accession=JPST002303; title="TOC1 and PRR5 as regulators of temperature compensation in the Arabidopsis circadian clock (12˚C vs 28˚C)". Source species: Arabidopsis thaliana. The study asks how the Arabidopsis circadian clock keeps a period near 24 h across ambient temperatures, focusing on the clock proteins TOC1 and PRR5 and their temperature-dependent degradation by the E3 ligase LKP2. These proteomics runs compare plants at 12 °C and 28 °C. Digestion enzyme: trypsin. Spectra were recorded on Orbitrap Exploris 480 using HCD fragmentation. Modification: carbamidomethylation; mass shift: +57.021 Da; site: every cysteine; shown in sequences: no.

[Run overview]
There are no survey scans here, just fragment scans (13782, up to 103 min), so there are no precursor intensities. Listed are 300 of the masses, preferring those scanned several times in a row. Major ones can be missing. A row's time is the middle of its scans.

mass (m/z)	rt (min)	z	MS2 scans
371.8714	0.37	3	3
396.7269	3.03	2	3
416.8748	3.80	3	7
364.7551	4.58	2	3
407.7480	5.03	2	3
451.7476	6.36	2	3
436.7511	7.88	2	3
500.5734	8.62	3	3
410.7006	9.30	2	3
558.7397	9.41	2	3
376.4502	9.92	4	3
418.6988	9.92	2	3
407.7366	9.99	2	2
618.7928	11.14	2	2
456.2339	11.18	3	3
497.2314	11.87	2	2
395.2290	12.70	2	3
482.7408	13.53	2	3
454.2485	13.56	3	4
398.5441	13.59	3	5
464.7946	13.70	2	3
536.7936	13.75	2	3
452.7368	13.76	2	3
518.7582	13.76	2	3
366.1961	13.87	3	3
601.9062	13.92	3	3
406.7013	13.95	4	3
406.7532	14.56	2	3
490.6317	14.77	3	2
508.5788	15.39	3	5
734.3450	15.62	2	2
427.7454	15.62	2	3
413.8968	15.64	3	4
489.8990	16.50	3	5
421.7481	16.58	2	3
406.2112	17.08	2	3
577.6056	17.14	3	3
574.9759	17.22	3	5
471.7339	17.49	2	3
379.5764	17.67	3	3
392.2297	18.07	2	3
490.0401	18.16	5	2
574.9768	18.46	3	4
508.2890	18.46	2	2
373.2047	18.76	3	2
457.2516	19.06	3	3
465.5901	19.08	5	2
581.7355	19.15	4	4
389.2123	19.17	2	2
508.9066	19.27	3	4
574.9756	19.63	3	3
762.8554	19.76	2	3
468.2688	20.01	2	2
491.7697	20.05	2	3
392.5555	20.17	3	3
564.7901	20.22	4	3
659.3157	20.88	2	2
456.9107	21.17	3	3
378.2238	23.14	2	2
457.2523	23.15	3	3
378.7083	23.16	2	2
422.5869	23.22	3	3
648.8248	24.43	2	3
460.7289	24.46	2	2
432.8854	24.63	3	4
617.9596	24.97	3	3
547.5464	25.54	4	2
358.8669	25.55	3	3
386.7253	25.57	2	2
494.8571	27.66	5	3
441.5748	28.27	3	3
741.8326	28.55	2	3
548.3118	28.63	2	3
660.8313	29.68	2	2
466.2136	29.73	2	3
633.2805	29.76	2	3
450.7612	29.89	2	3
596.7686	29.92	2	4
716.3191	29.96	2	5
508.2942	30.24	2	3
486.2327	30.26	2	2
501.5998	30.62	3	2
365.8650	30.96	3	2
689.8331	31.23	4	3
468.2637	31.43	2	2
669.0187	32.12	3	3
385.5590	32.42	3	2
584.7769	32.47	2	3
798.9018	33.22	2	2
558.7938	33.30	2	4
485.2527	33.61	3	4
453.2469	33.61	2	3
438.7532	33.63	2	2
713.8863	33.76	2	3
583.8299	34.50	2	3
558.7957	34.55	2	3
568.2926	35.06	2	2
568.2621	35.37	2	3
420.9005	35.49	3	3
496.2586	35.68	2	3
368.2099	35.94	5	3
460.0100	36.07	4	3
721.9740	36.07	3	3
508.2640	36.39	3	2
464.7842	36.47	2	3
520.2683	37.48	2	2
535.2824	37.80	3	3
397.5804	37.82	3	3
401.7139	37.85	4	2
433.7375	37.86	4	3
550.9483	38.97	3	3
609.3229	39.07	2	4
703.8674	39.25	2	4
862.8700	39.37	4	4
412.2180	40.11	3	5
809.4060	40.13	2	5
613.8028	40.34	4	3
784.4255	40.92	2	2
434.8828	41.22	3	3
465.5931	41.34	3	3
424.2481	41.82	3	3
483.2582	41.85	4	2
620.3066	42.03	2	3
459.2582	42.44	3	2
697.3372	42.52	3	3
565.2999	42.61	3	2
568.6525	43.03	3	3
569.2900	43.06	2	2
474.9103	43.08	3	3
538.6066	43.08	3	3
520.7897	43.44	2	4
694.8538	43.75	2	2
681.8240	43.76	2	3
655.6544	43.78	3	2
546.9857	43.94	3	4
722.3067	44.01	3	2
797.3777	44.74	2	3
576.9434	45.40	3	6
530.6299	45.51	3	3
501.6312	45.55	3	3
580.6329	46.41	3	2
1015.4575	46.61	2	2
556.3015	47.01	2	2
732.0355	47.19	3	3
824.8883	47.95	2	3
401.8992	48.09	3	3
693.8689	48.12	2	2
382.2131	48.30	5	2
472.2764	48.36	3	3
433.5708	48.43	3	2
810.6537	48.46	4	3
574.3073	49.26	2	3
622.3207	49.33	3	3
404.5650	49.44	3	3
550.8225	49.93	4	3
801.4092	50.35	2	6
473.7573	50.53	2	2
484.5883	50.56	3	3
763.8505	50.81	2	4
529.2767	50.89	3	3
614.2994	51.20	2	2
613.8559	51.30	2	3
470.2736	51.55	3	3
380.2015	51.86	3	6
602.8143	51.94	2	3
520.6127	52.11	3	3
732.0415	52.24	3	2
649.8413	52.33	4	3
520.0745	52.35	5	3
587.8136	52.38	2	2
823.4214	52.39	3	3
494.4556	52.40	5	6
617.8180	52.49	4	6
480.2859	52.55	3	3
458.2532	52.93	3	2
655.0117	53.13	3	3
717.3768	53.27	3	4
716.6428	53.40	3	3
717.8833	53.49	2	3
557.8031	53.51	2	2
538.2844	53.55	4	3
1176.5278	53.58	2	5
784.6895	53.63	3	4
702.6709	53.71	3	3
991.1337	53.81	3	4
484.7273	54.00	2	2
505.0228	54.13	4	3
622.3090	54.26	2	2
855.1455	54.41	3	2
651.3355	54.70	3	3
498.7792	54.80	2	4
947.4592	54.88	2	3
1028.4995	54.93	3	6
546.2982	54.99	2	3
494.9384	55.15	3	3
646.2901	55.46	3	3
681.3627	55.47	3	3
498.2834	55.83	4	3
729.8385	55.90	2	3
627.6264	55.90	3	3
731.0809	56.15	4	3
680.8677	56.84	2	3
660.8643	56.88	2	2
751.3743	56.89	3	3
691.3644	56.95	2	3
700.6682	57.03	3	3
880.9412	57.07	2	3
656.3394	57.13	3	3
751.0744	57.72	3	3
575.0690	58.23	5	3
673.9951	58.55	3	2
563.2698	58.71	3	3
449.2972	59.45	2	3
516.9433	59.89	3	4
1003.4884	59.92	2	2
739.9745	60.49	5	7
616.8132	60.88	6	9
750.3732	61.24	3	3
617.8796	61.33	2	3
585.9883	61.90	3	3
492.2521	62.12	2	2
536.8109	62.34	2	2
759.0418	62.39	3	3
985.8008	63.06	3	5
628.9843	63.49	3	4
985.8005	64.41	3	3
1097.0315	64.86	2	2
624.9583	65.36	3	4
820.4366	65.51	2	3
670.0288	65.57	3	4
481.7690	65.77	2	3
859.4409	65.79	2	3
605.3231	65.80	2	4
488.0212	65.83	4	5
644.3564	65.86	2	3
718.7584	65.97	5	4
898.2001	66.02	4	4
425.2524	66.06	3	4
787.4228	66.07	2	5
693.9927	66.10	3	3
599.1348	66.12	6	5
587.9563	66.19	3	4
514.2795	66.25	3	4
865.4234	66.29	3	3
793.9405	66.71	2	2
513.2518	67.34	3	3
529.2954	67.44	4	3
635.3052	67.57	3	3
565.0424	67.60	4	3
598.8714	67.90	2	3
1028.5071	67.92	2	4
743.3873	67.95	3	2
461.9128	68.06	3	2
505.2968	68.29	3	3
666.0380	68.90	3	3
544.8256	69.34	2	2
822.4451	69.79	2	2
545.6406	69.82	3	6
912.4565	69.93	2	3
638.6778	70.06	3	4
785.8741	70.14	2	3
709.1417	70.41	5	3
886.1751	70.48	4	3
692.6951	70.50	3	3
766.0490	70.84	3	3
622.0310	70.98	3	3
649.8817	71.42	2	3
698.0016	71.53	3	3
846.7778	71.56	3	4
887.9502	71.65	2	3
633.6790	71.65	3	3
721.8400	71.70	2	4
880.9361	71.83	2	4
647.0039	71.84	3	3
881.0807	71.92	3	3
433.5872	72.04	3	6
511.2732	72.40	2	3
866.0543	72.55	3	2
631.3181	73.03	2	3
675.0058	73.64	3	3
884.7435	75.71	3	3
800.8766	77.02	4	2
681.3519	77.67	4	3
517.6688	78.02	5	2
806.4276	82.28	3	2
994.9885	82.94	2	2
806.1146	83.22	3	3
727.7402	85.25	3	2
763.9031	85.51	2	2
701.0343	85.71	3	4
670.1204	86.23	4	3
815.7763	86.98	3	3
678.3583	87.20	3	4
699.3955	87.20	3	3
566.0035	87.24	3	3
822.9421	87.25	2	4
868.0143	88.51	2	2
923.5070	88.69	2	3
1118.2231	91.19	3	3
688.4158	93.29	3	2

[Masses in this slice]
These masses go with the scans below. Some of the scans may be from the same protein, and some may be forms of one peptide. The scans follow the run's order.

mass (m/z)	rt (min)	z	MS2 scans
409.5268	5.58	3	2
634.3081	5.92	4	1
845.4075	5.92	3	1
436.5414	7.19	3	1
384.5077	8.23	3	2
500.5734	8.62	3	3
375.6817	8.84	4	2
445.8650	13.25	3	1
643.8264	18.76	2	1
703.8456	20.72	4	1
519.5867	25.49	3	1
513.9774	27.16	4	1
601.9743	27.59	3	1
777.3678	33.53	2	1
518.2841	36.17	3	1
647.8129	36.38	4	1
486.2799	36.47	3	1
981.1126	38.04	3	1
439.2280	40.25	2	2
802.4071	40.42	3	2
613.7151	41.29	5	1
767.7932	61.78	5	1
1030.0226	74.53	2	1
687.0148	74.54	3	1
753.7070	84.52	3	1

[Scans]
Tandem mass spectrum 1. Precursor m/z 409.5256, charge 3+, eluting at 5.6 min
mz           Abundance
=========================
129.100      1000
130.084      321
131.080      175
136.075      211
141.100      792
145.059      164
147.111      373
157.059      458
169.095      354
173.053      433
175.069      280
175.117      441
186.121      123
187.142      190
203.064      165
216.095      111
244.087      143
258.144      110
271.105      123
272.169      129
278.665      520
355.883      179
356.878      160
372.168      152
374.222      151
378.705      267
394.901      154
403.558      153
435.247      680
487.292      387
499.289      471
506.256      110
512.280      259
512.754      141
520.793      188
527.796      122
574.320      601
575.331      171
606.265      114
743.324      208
Top candidate: SDPAIHDSQEK
Conf.: 90%
Fragment assignments: y1 +K = 147.111, y5 = 606.265, y6 +H = 743.324, y6^2+ = 372.168, y9^2+ +PAI = 512.754, b2 +SD = 203.064, y1-H2O = 129.100, y1-NH3 = 130.084, y2-H2O = 258.144, a2 = 175.069

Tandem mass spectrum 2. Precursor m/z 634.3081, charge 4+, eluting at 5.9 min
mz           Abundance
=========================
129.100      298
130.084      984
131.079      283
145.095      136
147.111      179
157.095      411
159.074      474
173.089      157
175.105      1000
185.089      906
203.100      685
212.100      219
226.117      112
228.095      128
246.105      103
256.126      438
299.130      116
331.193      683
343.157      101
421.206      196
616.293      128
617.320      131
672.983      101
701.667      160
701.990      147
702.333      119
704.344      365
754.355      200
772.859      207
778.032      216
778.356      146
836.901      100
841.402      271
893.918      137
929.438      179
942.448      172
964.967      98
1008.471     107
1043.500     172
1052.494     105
Top candidate: TTASASSAANKGGQASTTTHSASQPSK
Conf.: 99%
Fragment assignments: y1 +K = 147.111, y3 +PS = 331.193, y6 +ASQ = 617.320, y7 +S = 704.344, y8 +H = 841.402, y8^2+ = 421.206, y9 +T = 942.448, y10 +T = 1043.500, y12^2+ +ST = 616.293, y16^2+ = 772.859, y17^2+ +K = 836.901, y18^2+ +N = 893.918, y19^2+ +A = 929.438, y20^2+ +A = 964.967, y21^2+ +S = 1008.471, y22^3+ +S = 701.667, y24^3+ +SA = 754.355, y25^3+ +A = 778.032, b2 +TT = 203.100, y1-H2O = 129.100, y1-NH3 = 130.084, y3-H2O^2+ = 157.095, b2-H2O = 185.089, b3-H2O = 256.126, b4-H2O = 343.157, a2 = 175.105, AS-CO internal = 131.079, TA-CO internal = 145.095, AS internal = 159.074, TA internal = 173.089, QP internal = 226.117, SAS-H2O internal = 228.095, SAS internal = 246.105

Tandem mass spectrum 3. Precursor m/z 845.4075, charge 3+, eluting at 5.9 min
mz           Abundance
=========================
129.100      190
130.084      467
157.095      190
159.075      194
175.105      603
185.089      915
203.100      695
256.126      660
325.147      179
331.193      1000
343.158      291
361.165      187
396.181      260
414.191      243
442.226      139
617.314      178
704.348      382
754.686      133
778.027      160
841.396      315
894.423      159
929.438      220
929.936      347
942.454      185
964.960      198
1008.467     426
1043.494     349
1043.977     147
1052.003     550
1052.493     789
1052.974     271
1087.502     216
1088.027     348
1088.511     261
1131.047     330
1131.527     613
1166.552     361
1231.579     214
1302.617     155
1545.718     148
Same neutral mass as scan 2, in a different charge state and at about the same time. Shared peaks include scan 2's y7, y8, y9, y10, y19^2+, y20^2+, y21^2+ and y25^3+.
Top candidate: TTASASSAANKGGQASTTTHSASQPSK
Conf.: 99%
Fragment assignments: y3 +PSK = 331.193, y6 +ASQ = 617.314, y7 +S = 704.348, y8 +H = 841.396, y9 +T = 942.454, y10 +T = 1043.494, y12 +ST = 1231.579, y13 +A = 1302.617, y19^2+ = 929.438, y20^2+ +A = 964.960, y21^2+ +S = 1008.467, y22^2+ +S = 1052.003, y24^2+ +SA = 1131.047, y25^2+ +A = 1166.552, y25^3+ = 778.027, b2 +TT = 203.100, b4 +AS = 361.165, y1-H2O = 129.100, y1-NH3 = 130.084, y3-H2O^2+ = 157.095, y4-NH3 = 442.226, b2-H2O = 185.089, b3-H2O = 256.126, b4-H2O = 343.158, b5-H2O = 414.191, b13-NH3 = 1087.502, a2 = 175.105, AS internal = 159.075, y19^2+ isotope = 929.936, b13-NH3 isotope = 1088.511

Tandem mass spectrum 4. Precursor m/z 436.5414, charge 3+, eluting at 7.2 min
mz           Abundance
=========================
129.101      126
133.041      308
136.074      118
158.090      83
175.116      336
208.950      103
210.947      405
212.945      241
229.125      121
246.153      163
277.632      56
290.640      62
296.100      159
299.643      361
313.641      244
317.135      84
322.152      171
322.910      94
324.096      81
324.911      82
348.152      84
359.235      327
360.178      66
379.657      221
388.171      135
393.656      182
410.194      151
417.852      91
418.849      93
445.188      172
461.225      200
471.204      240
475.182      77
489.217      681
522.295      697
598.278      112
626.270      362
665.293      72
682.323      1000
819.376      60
Top candidate: RCATHCYIAR
Conf.: 99%
Fragment assignments: y1 +R = 175.116, y2 +A = 246.153, y3 +I = 359.235, y4 +Y = 522.295, y5 +C = 682.323, y6 +H = 819.376, y6^2+ = 410.194, b2 +RC = 317.135, b3 +A = 388.171, b4 +T = 489.217, b5 +H = 626.270, b5^2+ = 313.641, b6^2+ +C = 393.656, b7^2+ +Y = 475.182, y1-NH3 = 158.090, y2-NH3 = 229.125, y5-NH3 = 665.293, b4-H2O = 471.204, a3 = 360.178, a4 = 461.225, a5 = 598.278, CY-CO internal = 296.100, CY internal = 324.096, C(cam) immonium = 133.041, Y immonium = 136.074

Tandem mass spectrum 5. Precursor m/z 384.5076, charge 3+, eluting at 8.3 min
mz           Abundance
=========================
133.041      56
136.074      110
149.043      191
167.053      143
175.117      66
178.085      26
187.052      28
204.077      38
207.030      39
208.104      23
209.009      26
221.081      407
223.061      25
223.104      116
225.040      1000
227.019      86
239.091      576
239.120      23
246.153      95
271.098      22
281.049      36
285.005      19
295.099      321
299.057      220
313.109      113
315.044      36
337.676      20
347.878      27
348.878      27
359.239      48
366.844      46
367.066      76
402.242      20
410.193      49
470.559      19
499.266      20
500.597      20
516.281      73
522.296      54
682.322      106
Relative to scan 4, the neutral mass is about 156.10 Da lighter. The peaks in common include that scan's y1, y2, y3, y4, y5 and y6^2+.
Top candidate: CATHCYIAR
Conf.: 90%
Fragment assignments: y1 +R = 175.117, y2 +A = 246.153, y3 +I = 359.239, y4 +Y = 522.296, y5 +C = 682.322, y6^2+ +H = 410.193, a1 = 133.041, a2 = 204.077, Y immonium = 136.074

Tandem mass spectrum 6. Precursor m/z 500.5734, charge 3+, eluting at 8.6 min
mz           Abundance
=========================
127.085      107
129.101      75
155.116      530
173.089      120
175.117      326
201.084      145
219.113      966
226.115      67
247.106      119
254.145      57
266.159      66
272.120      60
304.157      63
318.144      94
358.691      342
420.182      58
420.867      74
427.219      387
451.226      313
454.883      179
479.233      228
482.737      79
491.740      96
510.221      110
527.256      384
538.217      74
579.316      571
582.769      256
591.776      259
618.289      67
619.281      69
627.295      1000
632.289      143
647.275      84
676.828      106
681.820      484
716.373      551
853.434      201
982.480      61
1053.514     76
Top candidate: M(+15.99)VAEAEHHKFER
Conf.: 99%
Fragment assignments: y1 +R = 175.117, y2 +E = 304.157, y3 +F = 451.226, y3^2+ = 226.115, y4 +K = 579.316, y5 +H = 716.373, y5^2+ = 358.691, y6 +H = 853.434, y6^2+ = 427.219, y7 +E = 982.480, y7^2+ = 491.740, y8 +A = 1053.514, y8^2+ = 527.256, y9^2+ +E = 591.776, y10^2+ +A = 627.295, y11^2+ +V = 676.828, b2 +M(+15.99)V = 247.106, b3 +A = 318.144, y7-H2O^2+ = 482.737, y9-H2O^2+ = 582.769, y10-H2O^2+ = 618.289, b3-CH4SO = 254.145, a2 = 219.113, precursor-CH4SO^3+ = 479.233, AE-CO internal = 173.089, AE internal = 201.084, HK internal = 266.159, AEA internal = 272.120

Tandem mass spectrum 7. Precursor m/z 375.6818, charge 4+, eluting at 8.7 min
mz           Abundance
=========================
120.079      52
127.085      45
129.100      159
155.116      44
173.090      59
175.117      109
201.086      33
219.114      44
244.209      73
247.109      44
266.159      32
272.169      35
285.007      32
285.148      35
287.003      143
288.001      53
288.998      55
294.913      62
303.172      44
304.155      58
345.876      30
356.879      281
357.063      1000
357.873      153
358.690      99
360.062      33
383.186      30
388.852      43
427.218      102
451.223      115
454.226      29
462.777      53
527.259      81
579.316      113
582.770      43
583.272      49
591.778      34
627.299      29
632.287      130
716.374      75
The same neutral mass as scan 6, at another charge and at about the same time. Recurring here: that scan's y3, y4, y5, y5^2+, y6^2+, y8^2+, y9^2+ and y10^2+.
Top candidate: M(+15.99)VAEAEHHKFER
Conf.: 99%
Fragment assignments: y1 +R = 175.117, y2 +E = 304.155, y3 +F = 451.223, y4 +K = 579.316, y5 +H = 716.374, y5^2+ = 358.690, y6^2+ +H = 427.218, y6^3+ = 285.148, y8^2+ +AE = 527.259, y9^2+ +E = 591.778, y10^2+ +A = 627.299, b2 +M(+15.99)V = 247.109, y9-H2O^2+ = 582.770, b4-CH4SO = 383.186, b5-CH4SO = 454.226, a2 = 219.114, F immonium = 120.079, y9-H2O^2+ isotope = 583.272

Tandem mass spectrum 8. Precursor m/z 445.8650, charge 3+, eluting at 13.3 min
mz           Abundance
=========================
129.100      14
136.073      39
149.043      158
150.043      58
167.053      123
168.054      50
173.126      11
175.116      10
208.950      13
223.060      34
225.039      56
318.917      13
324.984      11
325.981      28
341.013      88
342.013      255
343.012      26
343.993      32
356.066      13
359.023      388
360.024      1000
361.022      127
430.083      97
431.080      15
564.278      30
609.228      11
Top candidate: HQDNNYGGFQR
Conf.: 90%
Fragment assignments: y1 +R = 175.116, y5 = 564.278, b5 = 609.228, Y immonium = 136.073

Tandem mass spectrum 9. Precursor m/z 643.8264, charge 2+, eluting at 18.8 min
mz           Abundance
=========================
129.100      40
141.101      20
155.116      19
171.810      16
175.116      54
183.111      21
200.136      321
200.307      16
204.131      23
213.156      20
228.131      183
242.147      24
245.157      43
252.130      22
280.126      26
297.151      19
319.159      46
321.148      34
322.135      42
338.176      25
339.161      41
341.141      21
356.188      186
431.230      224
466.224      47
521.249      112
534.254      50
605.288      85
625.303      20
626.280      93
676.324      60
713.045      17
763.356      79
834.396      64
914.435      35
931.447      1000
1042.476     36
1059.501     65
Top candidate: NLQPASAASSAGGR
Conf.: 90%
Fragment assignments: y1 +R = 175.116, y6 = 534.254, y7 +A = 605.288, y8 +A = 676.324, y9 +S = 763.356, y10 +A = 834.396, y11 +P = 931.447, y11^2+ = 466.224, y12 +Q = 1059.501, b2 +NL = 228.131, b3 +Q = 356.188, y12-NH3 = 1042.476, y12-H2O^2+ = 521.249, b3-H2O = 338.176, b3-NH3 = 339.161, a2 = 200.136, LQ internal = 242.147, QPA internal = 297.151

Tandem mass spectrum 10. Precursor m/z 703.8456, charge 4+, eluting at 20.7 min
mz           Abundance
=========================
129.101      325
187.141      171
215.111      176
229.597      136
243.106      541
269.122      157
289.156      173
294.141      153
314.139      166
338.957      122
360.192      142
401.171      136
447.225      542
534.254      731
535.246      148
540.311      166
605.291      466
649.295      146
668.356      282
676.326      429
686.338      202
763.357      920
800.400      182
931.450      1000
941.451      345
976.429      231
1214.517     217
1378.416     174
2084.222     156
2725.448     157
Relative to scan 9, the neutral mass is about 1525.72 Da heavier. Recurring here: scan 9's y6, y7, y8, y9 and y11.
Top candidate: GGQASTTTHSASQPSKNLQPASAASSAGGR
Conf.: 90%
Fragment assignments: y3 +GGR = 289.156, y4 +A = 360.192, y5 +S = 447.225, y6 +S = 534.254, y7 +A = 605.291, y8 +A = 676.326, y9 +S = 763.357, y11 +PA = 931.450, b3 +GGQ = 243.106, b4 +A = 314.139, b5 +S = 401.171, b13 = 1214.517, b19^2+ = 941.451, y7-H2O^2+ = 294.141, a3 = 215.111

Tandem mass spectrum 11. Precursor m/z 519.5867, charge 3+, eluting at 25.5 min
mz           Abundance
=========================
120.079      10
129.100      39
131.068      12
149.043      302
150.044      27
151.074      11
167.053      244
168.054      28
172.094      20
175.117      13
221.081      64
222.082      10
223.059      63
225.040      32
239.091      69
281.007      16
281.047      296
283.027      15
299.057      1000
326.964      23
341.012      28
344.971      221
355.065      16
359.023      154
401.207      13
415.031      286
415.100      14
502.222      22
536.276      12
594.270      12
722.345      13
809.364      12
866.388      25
Top candidate: QQLPSHGSSSFPER
Conf.: 90%
Fragment assignments: y1 +R = 175.117, y3 +PE = 401.207, y6 +SSF = 722.345, y7 +S = 809.364, y8 +G = 866.388, y9^2+ +H = 502.222, y11^2+ +PS = 594.270, b5-H2O = 536.276, F immonium = 120.079

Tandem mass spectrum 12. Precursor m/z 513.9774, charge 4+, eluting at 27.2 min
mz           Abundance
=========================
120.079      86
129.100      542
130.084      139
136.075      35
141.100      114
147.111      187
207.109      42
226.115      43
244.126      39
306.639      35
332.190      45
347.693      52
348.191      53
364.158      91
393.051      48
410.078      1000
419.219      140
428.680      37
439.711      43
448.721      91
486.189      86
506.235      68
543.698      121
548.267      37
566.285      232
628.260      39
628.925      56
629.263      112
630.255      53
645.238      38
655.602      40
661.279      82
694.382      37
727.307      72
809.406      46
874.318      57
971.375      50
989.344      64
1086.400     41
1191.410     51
Top candidate: APWRGDDEDDSDKFSNAK
Conf.: 99%
Fragment assignments: y1 +K = 147.111, y3 +NA = 332.190, y4 +S = 419.219, y5 +F = 566.285, y6 +K = 694.382, y6^2+ = 347.693, y7 +D = 809.406, y8^2+ +S = 448.721, y9^2+ +D = 506.235, y11^2+ +ED = 628.260, y16^3+ = 628.925, y17^3+ +P = 661.279, y1-H2O = 129.100, y1-NH3 = 130.084, y8-H2O^2+ = 439.711, a2 = 141.100, PWRGDD internal = 727.307, F immonium = 120.079, y16^3+ isotope = 629.263

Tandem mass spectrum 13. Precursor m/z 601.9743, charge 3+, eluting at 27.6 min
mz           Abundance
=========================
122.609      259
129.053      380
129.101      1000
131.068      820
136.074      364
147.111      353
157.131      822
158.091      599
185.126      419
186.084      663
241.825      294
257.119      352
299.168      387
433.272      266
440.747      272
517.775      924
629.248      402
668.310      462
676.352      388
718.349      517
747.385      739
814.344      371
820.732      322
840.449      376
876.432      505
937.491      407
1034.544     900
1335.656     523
Top candidate: LANAVSSGDLEAQDSKAK
Conf.: 90%
Fragment assignments: y1 +K = 147.111, y4 +SKA = 433.272, y6 +QD = 676.352, y7 +A = 747.385, y8 +E = 876.432, y13^2+ = 668.310, b2 +LA = 185.126, b3 +N = 299.168, y1-H2O = 129.101, a2 = 157.131, ANA internal = 257.119

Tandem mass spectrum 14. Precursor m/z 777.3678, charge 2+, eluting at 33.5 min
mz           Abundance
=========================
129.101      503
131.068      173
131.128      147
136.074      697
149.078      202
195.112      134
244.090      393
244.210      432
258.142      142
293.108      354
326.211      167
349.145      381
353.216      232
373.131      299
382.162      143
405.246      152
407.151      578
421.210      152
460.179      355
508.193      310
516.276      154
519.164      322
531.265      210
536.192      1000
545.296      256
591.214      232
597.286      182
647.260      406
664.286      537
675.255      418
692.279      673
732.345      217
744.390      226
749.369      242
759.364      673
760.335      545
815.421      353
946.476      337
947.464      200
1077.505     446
Top candidate: QGYQMMAAQAAQQK
Conf.: 90%
Fragment assignments: y5 = 545.296, y7 +AQ = 744.390, y8 +A = 815.421, y10 +MM = 1077.505, b3 +QGY = 349.145, y1-H2O = 129.101, y2-NH3 = 258.142, b4-NH3 = 460.179, b5-NH3 = 591.214, Y immonium = 136.074

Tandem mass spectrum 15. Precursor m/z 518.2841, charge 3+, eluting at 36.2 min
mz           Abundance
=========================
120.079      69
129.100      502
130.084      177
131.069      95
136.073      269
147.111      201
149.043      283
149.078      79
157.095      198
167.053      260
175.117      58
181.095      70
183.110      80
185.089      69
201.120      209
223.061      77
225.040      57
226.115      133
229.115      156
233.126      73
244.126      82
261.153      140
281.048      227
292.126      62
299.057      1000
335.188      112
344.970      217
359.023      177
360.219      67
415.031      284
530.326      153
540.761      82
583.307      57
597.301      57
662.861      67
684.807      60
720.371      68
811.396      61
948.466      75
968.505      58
Top candidate: LDLDKSDHVGLVNK
Conf.: 99%
Fragment assignments: y1 +K = 147.111, y2 +N = 261.153, y3 +V = 360.219, y5 +GL = 530.326, y9 = 968.505, y12^2+ +LDK = 662.861, y13^2+ +D = 720.371, b2 +LD = 229.115, b10^2+ = 540.761, b11^2+ +L = 597.301, y1-H2O = 129.100, y1-NH3 = 130.084, y2-NH3 = 244.126, a2 = 201.120

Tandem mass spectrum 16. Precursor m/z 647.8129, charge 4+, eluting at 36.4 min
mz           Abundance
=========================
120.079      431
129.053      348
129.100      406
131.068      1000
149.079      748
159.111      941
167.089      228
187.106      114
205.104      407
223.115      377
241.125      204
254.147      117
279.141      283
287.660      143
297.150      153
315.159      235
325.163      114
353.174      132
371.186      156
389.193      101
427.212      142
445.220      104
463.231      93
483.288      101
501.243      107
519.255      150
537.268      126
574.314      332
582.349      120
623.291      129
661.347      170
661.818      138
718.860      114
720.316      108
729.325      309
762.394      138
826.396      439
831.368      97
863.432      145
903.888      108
Top candidate: TKGPVVSNGSGFPDHNMTTSPAGTTK
Conf.: 90%
Fragment assignments: y6 = 574.314, y6^2+ = 287.660, y7 +S = 661.347, y8 +T = 762.394, y9 +T = 863.432, y12^2+ +HNM = 623.291, y14^2+ +PD = 729.325, y16^2+ +GF = 831.368, b5 = 483.288, b6 +V = 582.349, y1-H2O = 129.100, y4-NH3 = 389.193, y14-H2O^2+ = 720.316, GPV internal = 254.147, F immonium = 120.079

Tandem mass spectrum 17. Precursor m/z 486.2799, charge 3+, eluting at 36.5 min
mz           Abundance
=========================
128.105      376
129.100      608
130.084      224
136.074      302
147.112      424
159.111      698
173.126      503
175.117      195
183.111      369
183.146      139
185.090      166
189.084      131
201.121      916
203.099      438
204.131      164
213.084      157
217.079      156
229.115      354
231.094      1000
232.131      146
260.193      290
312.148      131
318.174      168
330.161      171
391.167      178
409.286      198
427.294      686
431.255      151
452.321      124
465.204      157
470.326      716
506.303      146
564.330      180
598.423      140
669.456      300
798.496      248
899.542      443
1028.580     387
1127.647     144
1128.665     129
Top candidate: VTEVETEAKPLLK
Conf.: 99%
Fragment assignments: y1 +K = 147.112, y2 +L = 260.193, y4 +PL = 470.326, y5 +K = 598.423, y6 +A = 669.456, y7 +E = 798.496, y8 +T = 899.542, y9 +E = 1028.580, y10 +V = 1127.647, y10^2+ = 564.330, b2 +VT = 201.121, b3 +E = 330.161, y1-H2O = 129.100, y1-NH3 = 130.084, b2-H2O = 183.111, b3-H2O = 312.148, a2 = 173.126, TE-CO internal = 203.099, TE-H2O internal = 213.084, EV internal = 229.115, TE internal = 231.094

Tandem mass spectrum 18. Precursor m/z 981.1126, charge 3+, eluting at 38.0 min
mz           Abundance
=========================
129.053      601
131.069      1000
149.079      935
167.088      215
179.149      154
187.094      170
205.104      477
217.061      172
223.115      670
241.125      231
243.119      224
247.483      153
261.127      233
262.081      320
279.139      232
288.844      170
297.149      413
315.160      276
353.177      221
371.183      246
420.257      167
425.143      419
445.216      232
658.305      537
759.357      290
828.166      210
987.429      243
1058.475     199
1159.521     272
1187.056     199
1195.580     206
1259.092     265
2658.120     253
Top candidate: M(+15.99)NYGASLEDGKSGSIGGAATANNTPEEQR
Conf.: 90%
Fragment assignments: y5 = 658.305, y6 +T = 759.357, y8 +NN = 987.429, y9 +A = 1058.475, y10 +T = 1159.521, y26^2+ = 1259.092, b2 +M(+15.99)N = 262.081, b3 +Y = 425.143, y6-H2O^2+ = 371.183, GSIG internal = 315.160

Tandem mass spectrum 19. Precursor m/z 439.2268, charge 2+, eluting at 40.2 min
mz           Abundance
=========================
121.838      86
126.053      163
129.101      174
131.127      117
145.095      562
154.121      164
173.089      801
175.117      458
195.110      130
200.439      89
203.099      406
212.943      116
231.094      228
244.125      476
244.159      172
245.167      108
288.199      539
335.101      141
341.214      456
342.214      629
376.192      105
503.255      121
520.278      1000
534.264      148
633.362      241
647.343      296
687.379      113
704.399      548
Top candidate: TELMDLR
Conf.: 70%
Fragment assignments: y1 +R = 175.117, y2 +L = 288.199, y4 +MD = 534.264, y5 +L = 647.343, b2 +TE = 231.094, a2 = 203.099

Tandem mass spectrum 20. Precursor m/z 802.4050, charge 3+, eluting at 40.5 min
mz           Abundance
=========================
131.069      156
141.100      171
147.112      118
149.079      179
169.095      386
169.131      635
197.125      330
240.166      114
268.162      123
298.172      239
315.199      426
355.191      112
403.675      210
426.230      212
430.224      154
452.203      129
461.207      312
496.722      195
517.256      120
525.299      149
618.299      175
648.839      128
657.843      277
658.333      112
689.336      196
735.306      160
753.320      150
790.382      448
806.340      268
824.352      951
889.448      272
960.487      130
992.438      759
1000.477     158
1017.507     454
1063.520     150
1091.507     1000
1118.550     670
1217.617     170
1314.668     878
Top candidate: HQQQSGSAPAVPVTGAVTATSDPAK
Conf.: 99%
Fragment assignments: y1 +K = 147.112, y3 +PA = 315.199, y4 +D = 430.224, y5 +S = 517.256, y6 +T = 618.299, y7 +A = 689.336, y8 +T = 790.382, y9 +V = 889.448, y10 +A = 960.487, y11 +G = 1017.507, y12 +T = 1118.550, y13 +V = 1217.617, y14 +P = 1314.668, y14^2+ = 657.843, b7 = 753.320, b8 +A = 824.352, b9^2+ +P = 461.207, b10 +A = 992.438, b10^2+ = 496.722, b11 +V = 1091.507, y3-NH3 = 298.172, y11-NH3 = 1000.477, y14-H2O^2+ = 648.839, b7-H2O = 735.306, b8-H2O = 806.340, b8-H2O^2+ = 403.675, b9-H2O^2+ = 452.203, a11 = 1063.520, AP-CO internal = 141.100, AP internal = 169.095, VP-CO internal = 169.131, VP internal = 197.125, PAV internal = 268.162, PVTG internal = 355.191, PVTGA internal = 426.230, PVTGAV internal = 525.299

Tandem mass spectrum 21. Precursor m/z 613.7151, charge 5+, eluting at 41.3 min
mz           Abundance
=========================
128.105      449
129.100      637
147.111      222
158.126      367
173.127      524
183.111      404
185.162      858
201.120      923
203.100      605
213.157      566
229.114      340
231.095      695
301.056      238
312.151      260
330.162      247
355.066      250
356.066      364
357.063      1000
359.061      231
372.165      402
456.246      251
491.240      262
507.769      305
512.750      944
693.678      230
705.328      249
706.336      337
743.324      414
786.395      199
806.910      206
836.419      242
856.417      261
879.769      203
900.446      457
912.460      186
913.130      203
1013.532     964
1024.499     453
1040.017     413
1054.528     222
Compared with scan 17, this peptide measures about 1607.72 Da heavier. The peaks in common include that scan's b2, b3 and y1.
Top candidate: VTEVETEAKPLLKEDRSDPAIHDSQEK
Conf.: 90%
Fragment assignments: y1 +K = 147.111, y4 +SQE = 491.240, y6 +HD = 743.324, y6^2+ = 372.165, y9 +PAI = 1024.499, y9^2+ = 512.750, y22^3+ = 836.419, y24^3+ +VE = 912.460, b2 +VT = 201.120, b3 +E = 330.162, y1-H2O = 129.100, b2-H2O = 183.111, b3-H2O = 312.151, a2 = 173.127

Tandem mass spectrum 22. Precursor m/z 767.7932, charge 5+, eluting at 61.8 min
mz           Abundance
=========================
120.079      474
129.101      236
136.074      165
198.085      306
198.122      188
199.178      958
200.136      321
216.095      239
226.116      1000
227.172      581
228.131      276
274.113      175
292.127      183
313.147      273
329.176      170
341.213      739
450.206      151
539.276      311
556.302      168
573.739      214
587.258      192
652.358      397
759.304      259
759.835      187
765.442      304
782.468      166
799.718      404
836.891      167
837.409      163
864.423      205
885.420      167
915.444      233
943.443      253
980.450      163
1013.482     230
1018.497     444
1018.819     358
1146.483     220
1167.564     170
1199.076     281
Top candidate: LLNLGSALPQSSGSLPTSHHQQLLQQQQQQHM(+15.99)QR
Conf.: 60%
Fragment assignments: y3 +M(+15.99)QR = 450.206, y4 +H = 587.258, y19^2+ = 1199.076, y19^3+ = 799.718, y20^3+ +L = 837.409, y22^3+ +GS = 885.420, y24^3+ +SS = 943.443, b2 +LL = 227.172, b3 +N = 341.213, b8 = 782.468, b7-NH3 = 652.358, b8-NH3 = 765.442, a2 = 199.178, QS-H2O internal = 198.085, PQ-CO internal = 198.122, LN-CO internal = 200.136, QS internal = 216.095, PQ internal = 226.116, LN internal = 228.131, PQS internal = 313.147, LGSA internal = 329.176

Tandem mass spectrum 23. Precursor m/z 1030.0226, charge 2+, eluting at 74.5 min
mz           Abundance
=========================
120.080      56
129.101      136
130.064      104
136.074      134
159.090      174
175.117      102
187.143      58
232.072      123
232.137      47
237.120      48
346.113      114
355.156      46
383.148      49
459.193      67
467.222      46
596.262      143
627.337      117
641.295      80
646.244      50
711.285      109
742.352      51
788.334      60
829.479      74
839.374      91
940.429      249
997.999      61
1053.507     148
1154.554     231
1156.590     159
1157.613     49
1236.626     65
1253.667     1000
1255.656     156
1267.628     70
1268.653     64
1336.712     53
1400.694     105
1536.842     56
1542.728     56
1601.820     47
Top candidate: ACNLSLM(+15.99)PPTELQGSVLGR
Conf.: 90%
Fragment assignments: y1 +R = 175.117, y2 +G = 232.137, y8 = 829.479, y12 = 1253.667, y12^2+ = 627.337, y13 +M(+15.99) = 1400.694, b2 +AC = 232.072, b3 +N = 346.113, b4 +L = 459.193, b6-H2O = 641.295, b7-H2O = 788.334, precursor-CH4SO^2+ = 997.999

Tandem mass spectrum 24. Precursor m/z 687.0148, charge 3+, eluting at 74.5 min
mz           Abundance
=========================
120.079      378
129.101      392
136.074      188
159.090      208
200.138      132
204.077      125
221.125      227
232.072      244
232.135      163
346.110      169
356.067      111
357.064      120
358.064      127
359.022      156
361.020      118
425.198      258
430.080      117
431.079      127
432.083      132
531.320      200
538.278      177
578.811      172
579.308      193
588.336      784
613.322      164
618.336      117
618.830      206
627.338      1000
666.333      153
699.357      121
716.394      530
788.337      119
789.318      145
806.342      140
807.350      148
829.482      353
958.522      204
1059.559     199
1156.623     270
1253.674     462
Same neutral mass as scan 23, at another charge and at about the same time. Shared peaks include scan 23's b2, b3, y2, y8, y12 and y12^2+.
Top candidate: ACNLSLM(+15.99)PPTELQGSVLGR
Conf.: 99%
Fragment assignments: y2 +GR = 232.135, y5 +SVL = 531.320, y6 +G = 588.336, y7 +Q = 716.394, y8 +L = 829.482, y9 +E = 958.522, y10 +T = 1059.559, y11 +P = 1156.623, y11^2+ = 578.811, y12 +P = 1253.674, y12^2+ = 627.338, b2 +AC = 232.072, b3 +N = 346.110, b7 = 806.342, y7-NH3 = 699.357, y12-H2O^2+ = 618.336, y12-NH3^2+ = 618.830, b7-H2O = 788.337, b7-NH3 = 789.318, a2 = 204.077, PPTE internal = 425.198, PPTEL internal = 538.278, PPTELQ internal = 666.333, y11^2+ isotope = 579.308

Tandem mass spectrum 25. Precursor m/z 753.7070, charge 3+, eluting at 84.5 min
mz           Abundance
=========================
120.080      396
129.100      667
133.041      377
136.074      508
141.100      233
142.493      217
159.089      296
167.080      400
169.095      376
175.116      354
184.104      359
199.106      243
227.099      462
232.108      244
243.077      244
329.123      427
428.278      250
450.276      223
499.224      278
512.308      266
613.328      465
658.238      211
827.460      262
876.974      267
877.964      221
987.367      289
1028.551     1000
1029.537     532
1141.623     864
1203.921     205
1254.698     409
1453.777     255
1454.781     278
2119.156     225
Top candidate: QMSCPAMAQLLSNTLYFKR
Conf.: 90%
Fragment assignments: y1 +R = 175.116, y3 +FK = 450.276, y4 +Y = 613.328, y6 +TL = 827.460, y8 +SN = 1028.551, y9 +L = 1141.623, y10 +L = 1254.698, y12 +AQ = 1453.777, y15^2+ +PAM = 876.974, b2-NH3 = 243.077, b3-H2O = 329.123, b6-NH3 = 658.238, b9-H2O = 987.367, a2 = 232.108, PA-CO internal = 141.100, PA internal = 169.095, PAMAQ internal = 499.224, F immonium = 120.080, C(cam) immonium = 133.041, Y immonium = 136.074, y12 isotope = 1454.781

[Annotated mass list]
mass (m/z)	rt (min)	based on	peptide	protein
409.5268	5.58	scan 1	SDPAIHDSQEK	TIC
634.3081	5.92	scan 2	TTASASSAANKGGQASTTTHSASQPSK	TIC
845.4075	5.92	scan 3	TTASASSAANKGGQASTTTHSASQPSK	TIC
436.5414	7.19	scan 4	RCATHCYIAR	TIC
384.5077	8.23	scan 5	CATHCYIAR	TIC
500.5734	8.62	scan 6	M(+15.99)VAEAEHHKFER	TIC
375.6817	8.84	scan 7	M(+15.99)VAEAEHHKFER	TIC
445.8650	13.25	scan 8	HQDNNYGGFQR	At3g62330 (Q9LZQ7)
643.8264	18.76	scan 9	NLQPASAASSAGGR	TIC
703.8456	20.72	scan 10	GGQASTTTHSASQPSKNLQPASAASSAGGR	TIC
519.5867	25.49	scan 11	QQLPSHGSSSFPER	At3g62330 (Q9LZQ7)
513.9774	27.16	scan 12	APWRGDDEDDSDKFSNAK	hypothetical protein (A0A7G2DZ50)
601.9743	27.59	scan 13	LANAVSSGDLEAQDSKAK	TIC110
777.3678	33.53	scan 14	QGYQMMAAQAAQQK	TIC
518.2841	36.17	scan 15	LDLDKSDHVGLVNK	TIC
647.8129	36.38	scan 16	TKGPVVSNGSGFPDHNMTTSPAGTTK	TIC
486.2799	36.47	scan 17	VTEVETEAKPLLK	TIC
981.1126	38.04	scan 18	M(+15.99)NYGASLEDGKSGSIGGAATANNTPEEQR	TIC
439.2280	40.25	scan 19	TELMDLR (uncertain)	PBF1, if the peptide is right
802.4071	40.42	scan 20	HQQQSGSAPAVPVTGAVTATSDPAK	TIC
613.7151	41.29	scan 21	VTEVETEAKPLLKEDRSDPAIHDSQEK	TIC
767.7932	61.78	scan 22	LLNLGSALPQSSGSLPTSHHQQLLQQQQQQHM(+15.99)QR (uncertain)	TIC, if the peptide is right
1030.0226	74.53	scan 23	ACNLSLM(+15.99)PPTELQGSVLGR	TIC
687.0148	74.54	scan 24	ACNLSLM(+15.99)PPTELQGSVLGR	TIC
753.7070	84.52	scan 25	QMSCPAMAQLLSNTLYFKR	PBF1

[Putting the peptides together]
- Scans 1, 2, 3, 4, 5, 6, 7, 9, 10, 14, 15, 16, 17, 18, 20, 21, 23 and 24: 15 peptides of Protein TIME FOR COFFEE (TIC, Q94KE2). These scans cover residues 520-546, 551-562, 568-581, 658-667, 696-714, 1068-1110, 1219-1244, 1367-1407 and 1473-1497 of its 1550 residues. Scan 22 may belong here too.
- Scans 8 and 11: 2 peptides of At3g62330 (T12C14_30, Q9LZQ7). These scans cover residues 216-229 and 456-466 of its 479 residues.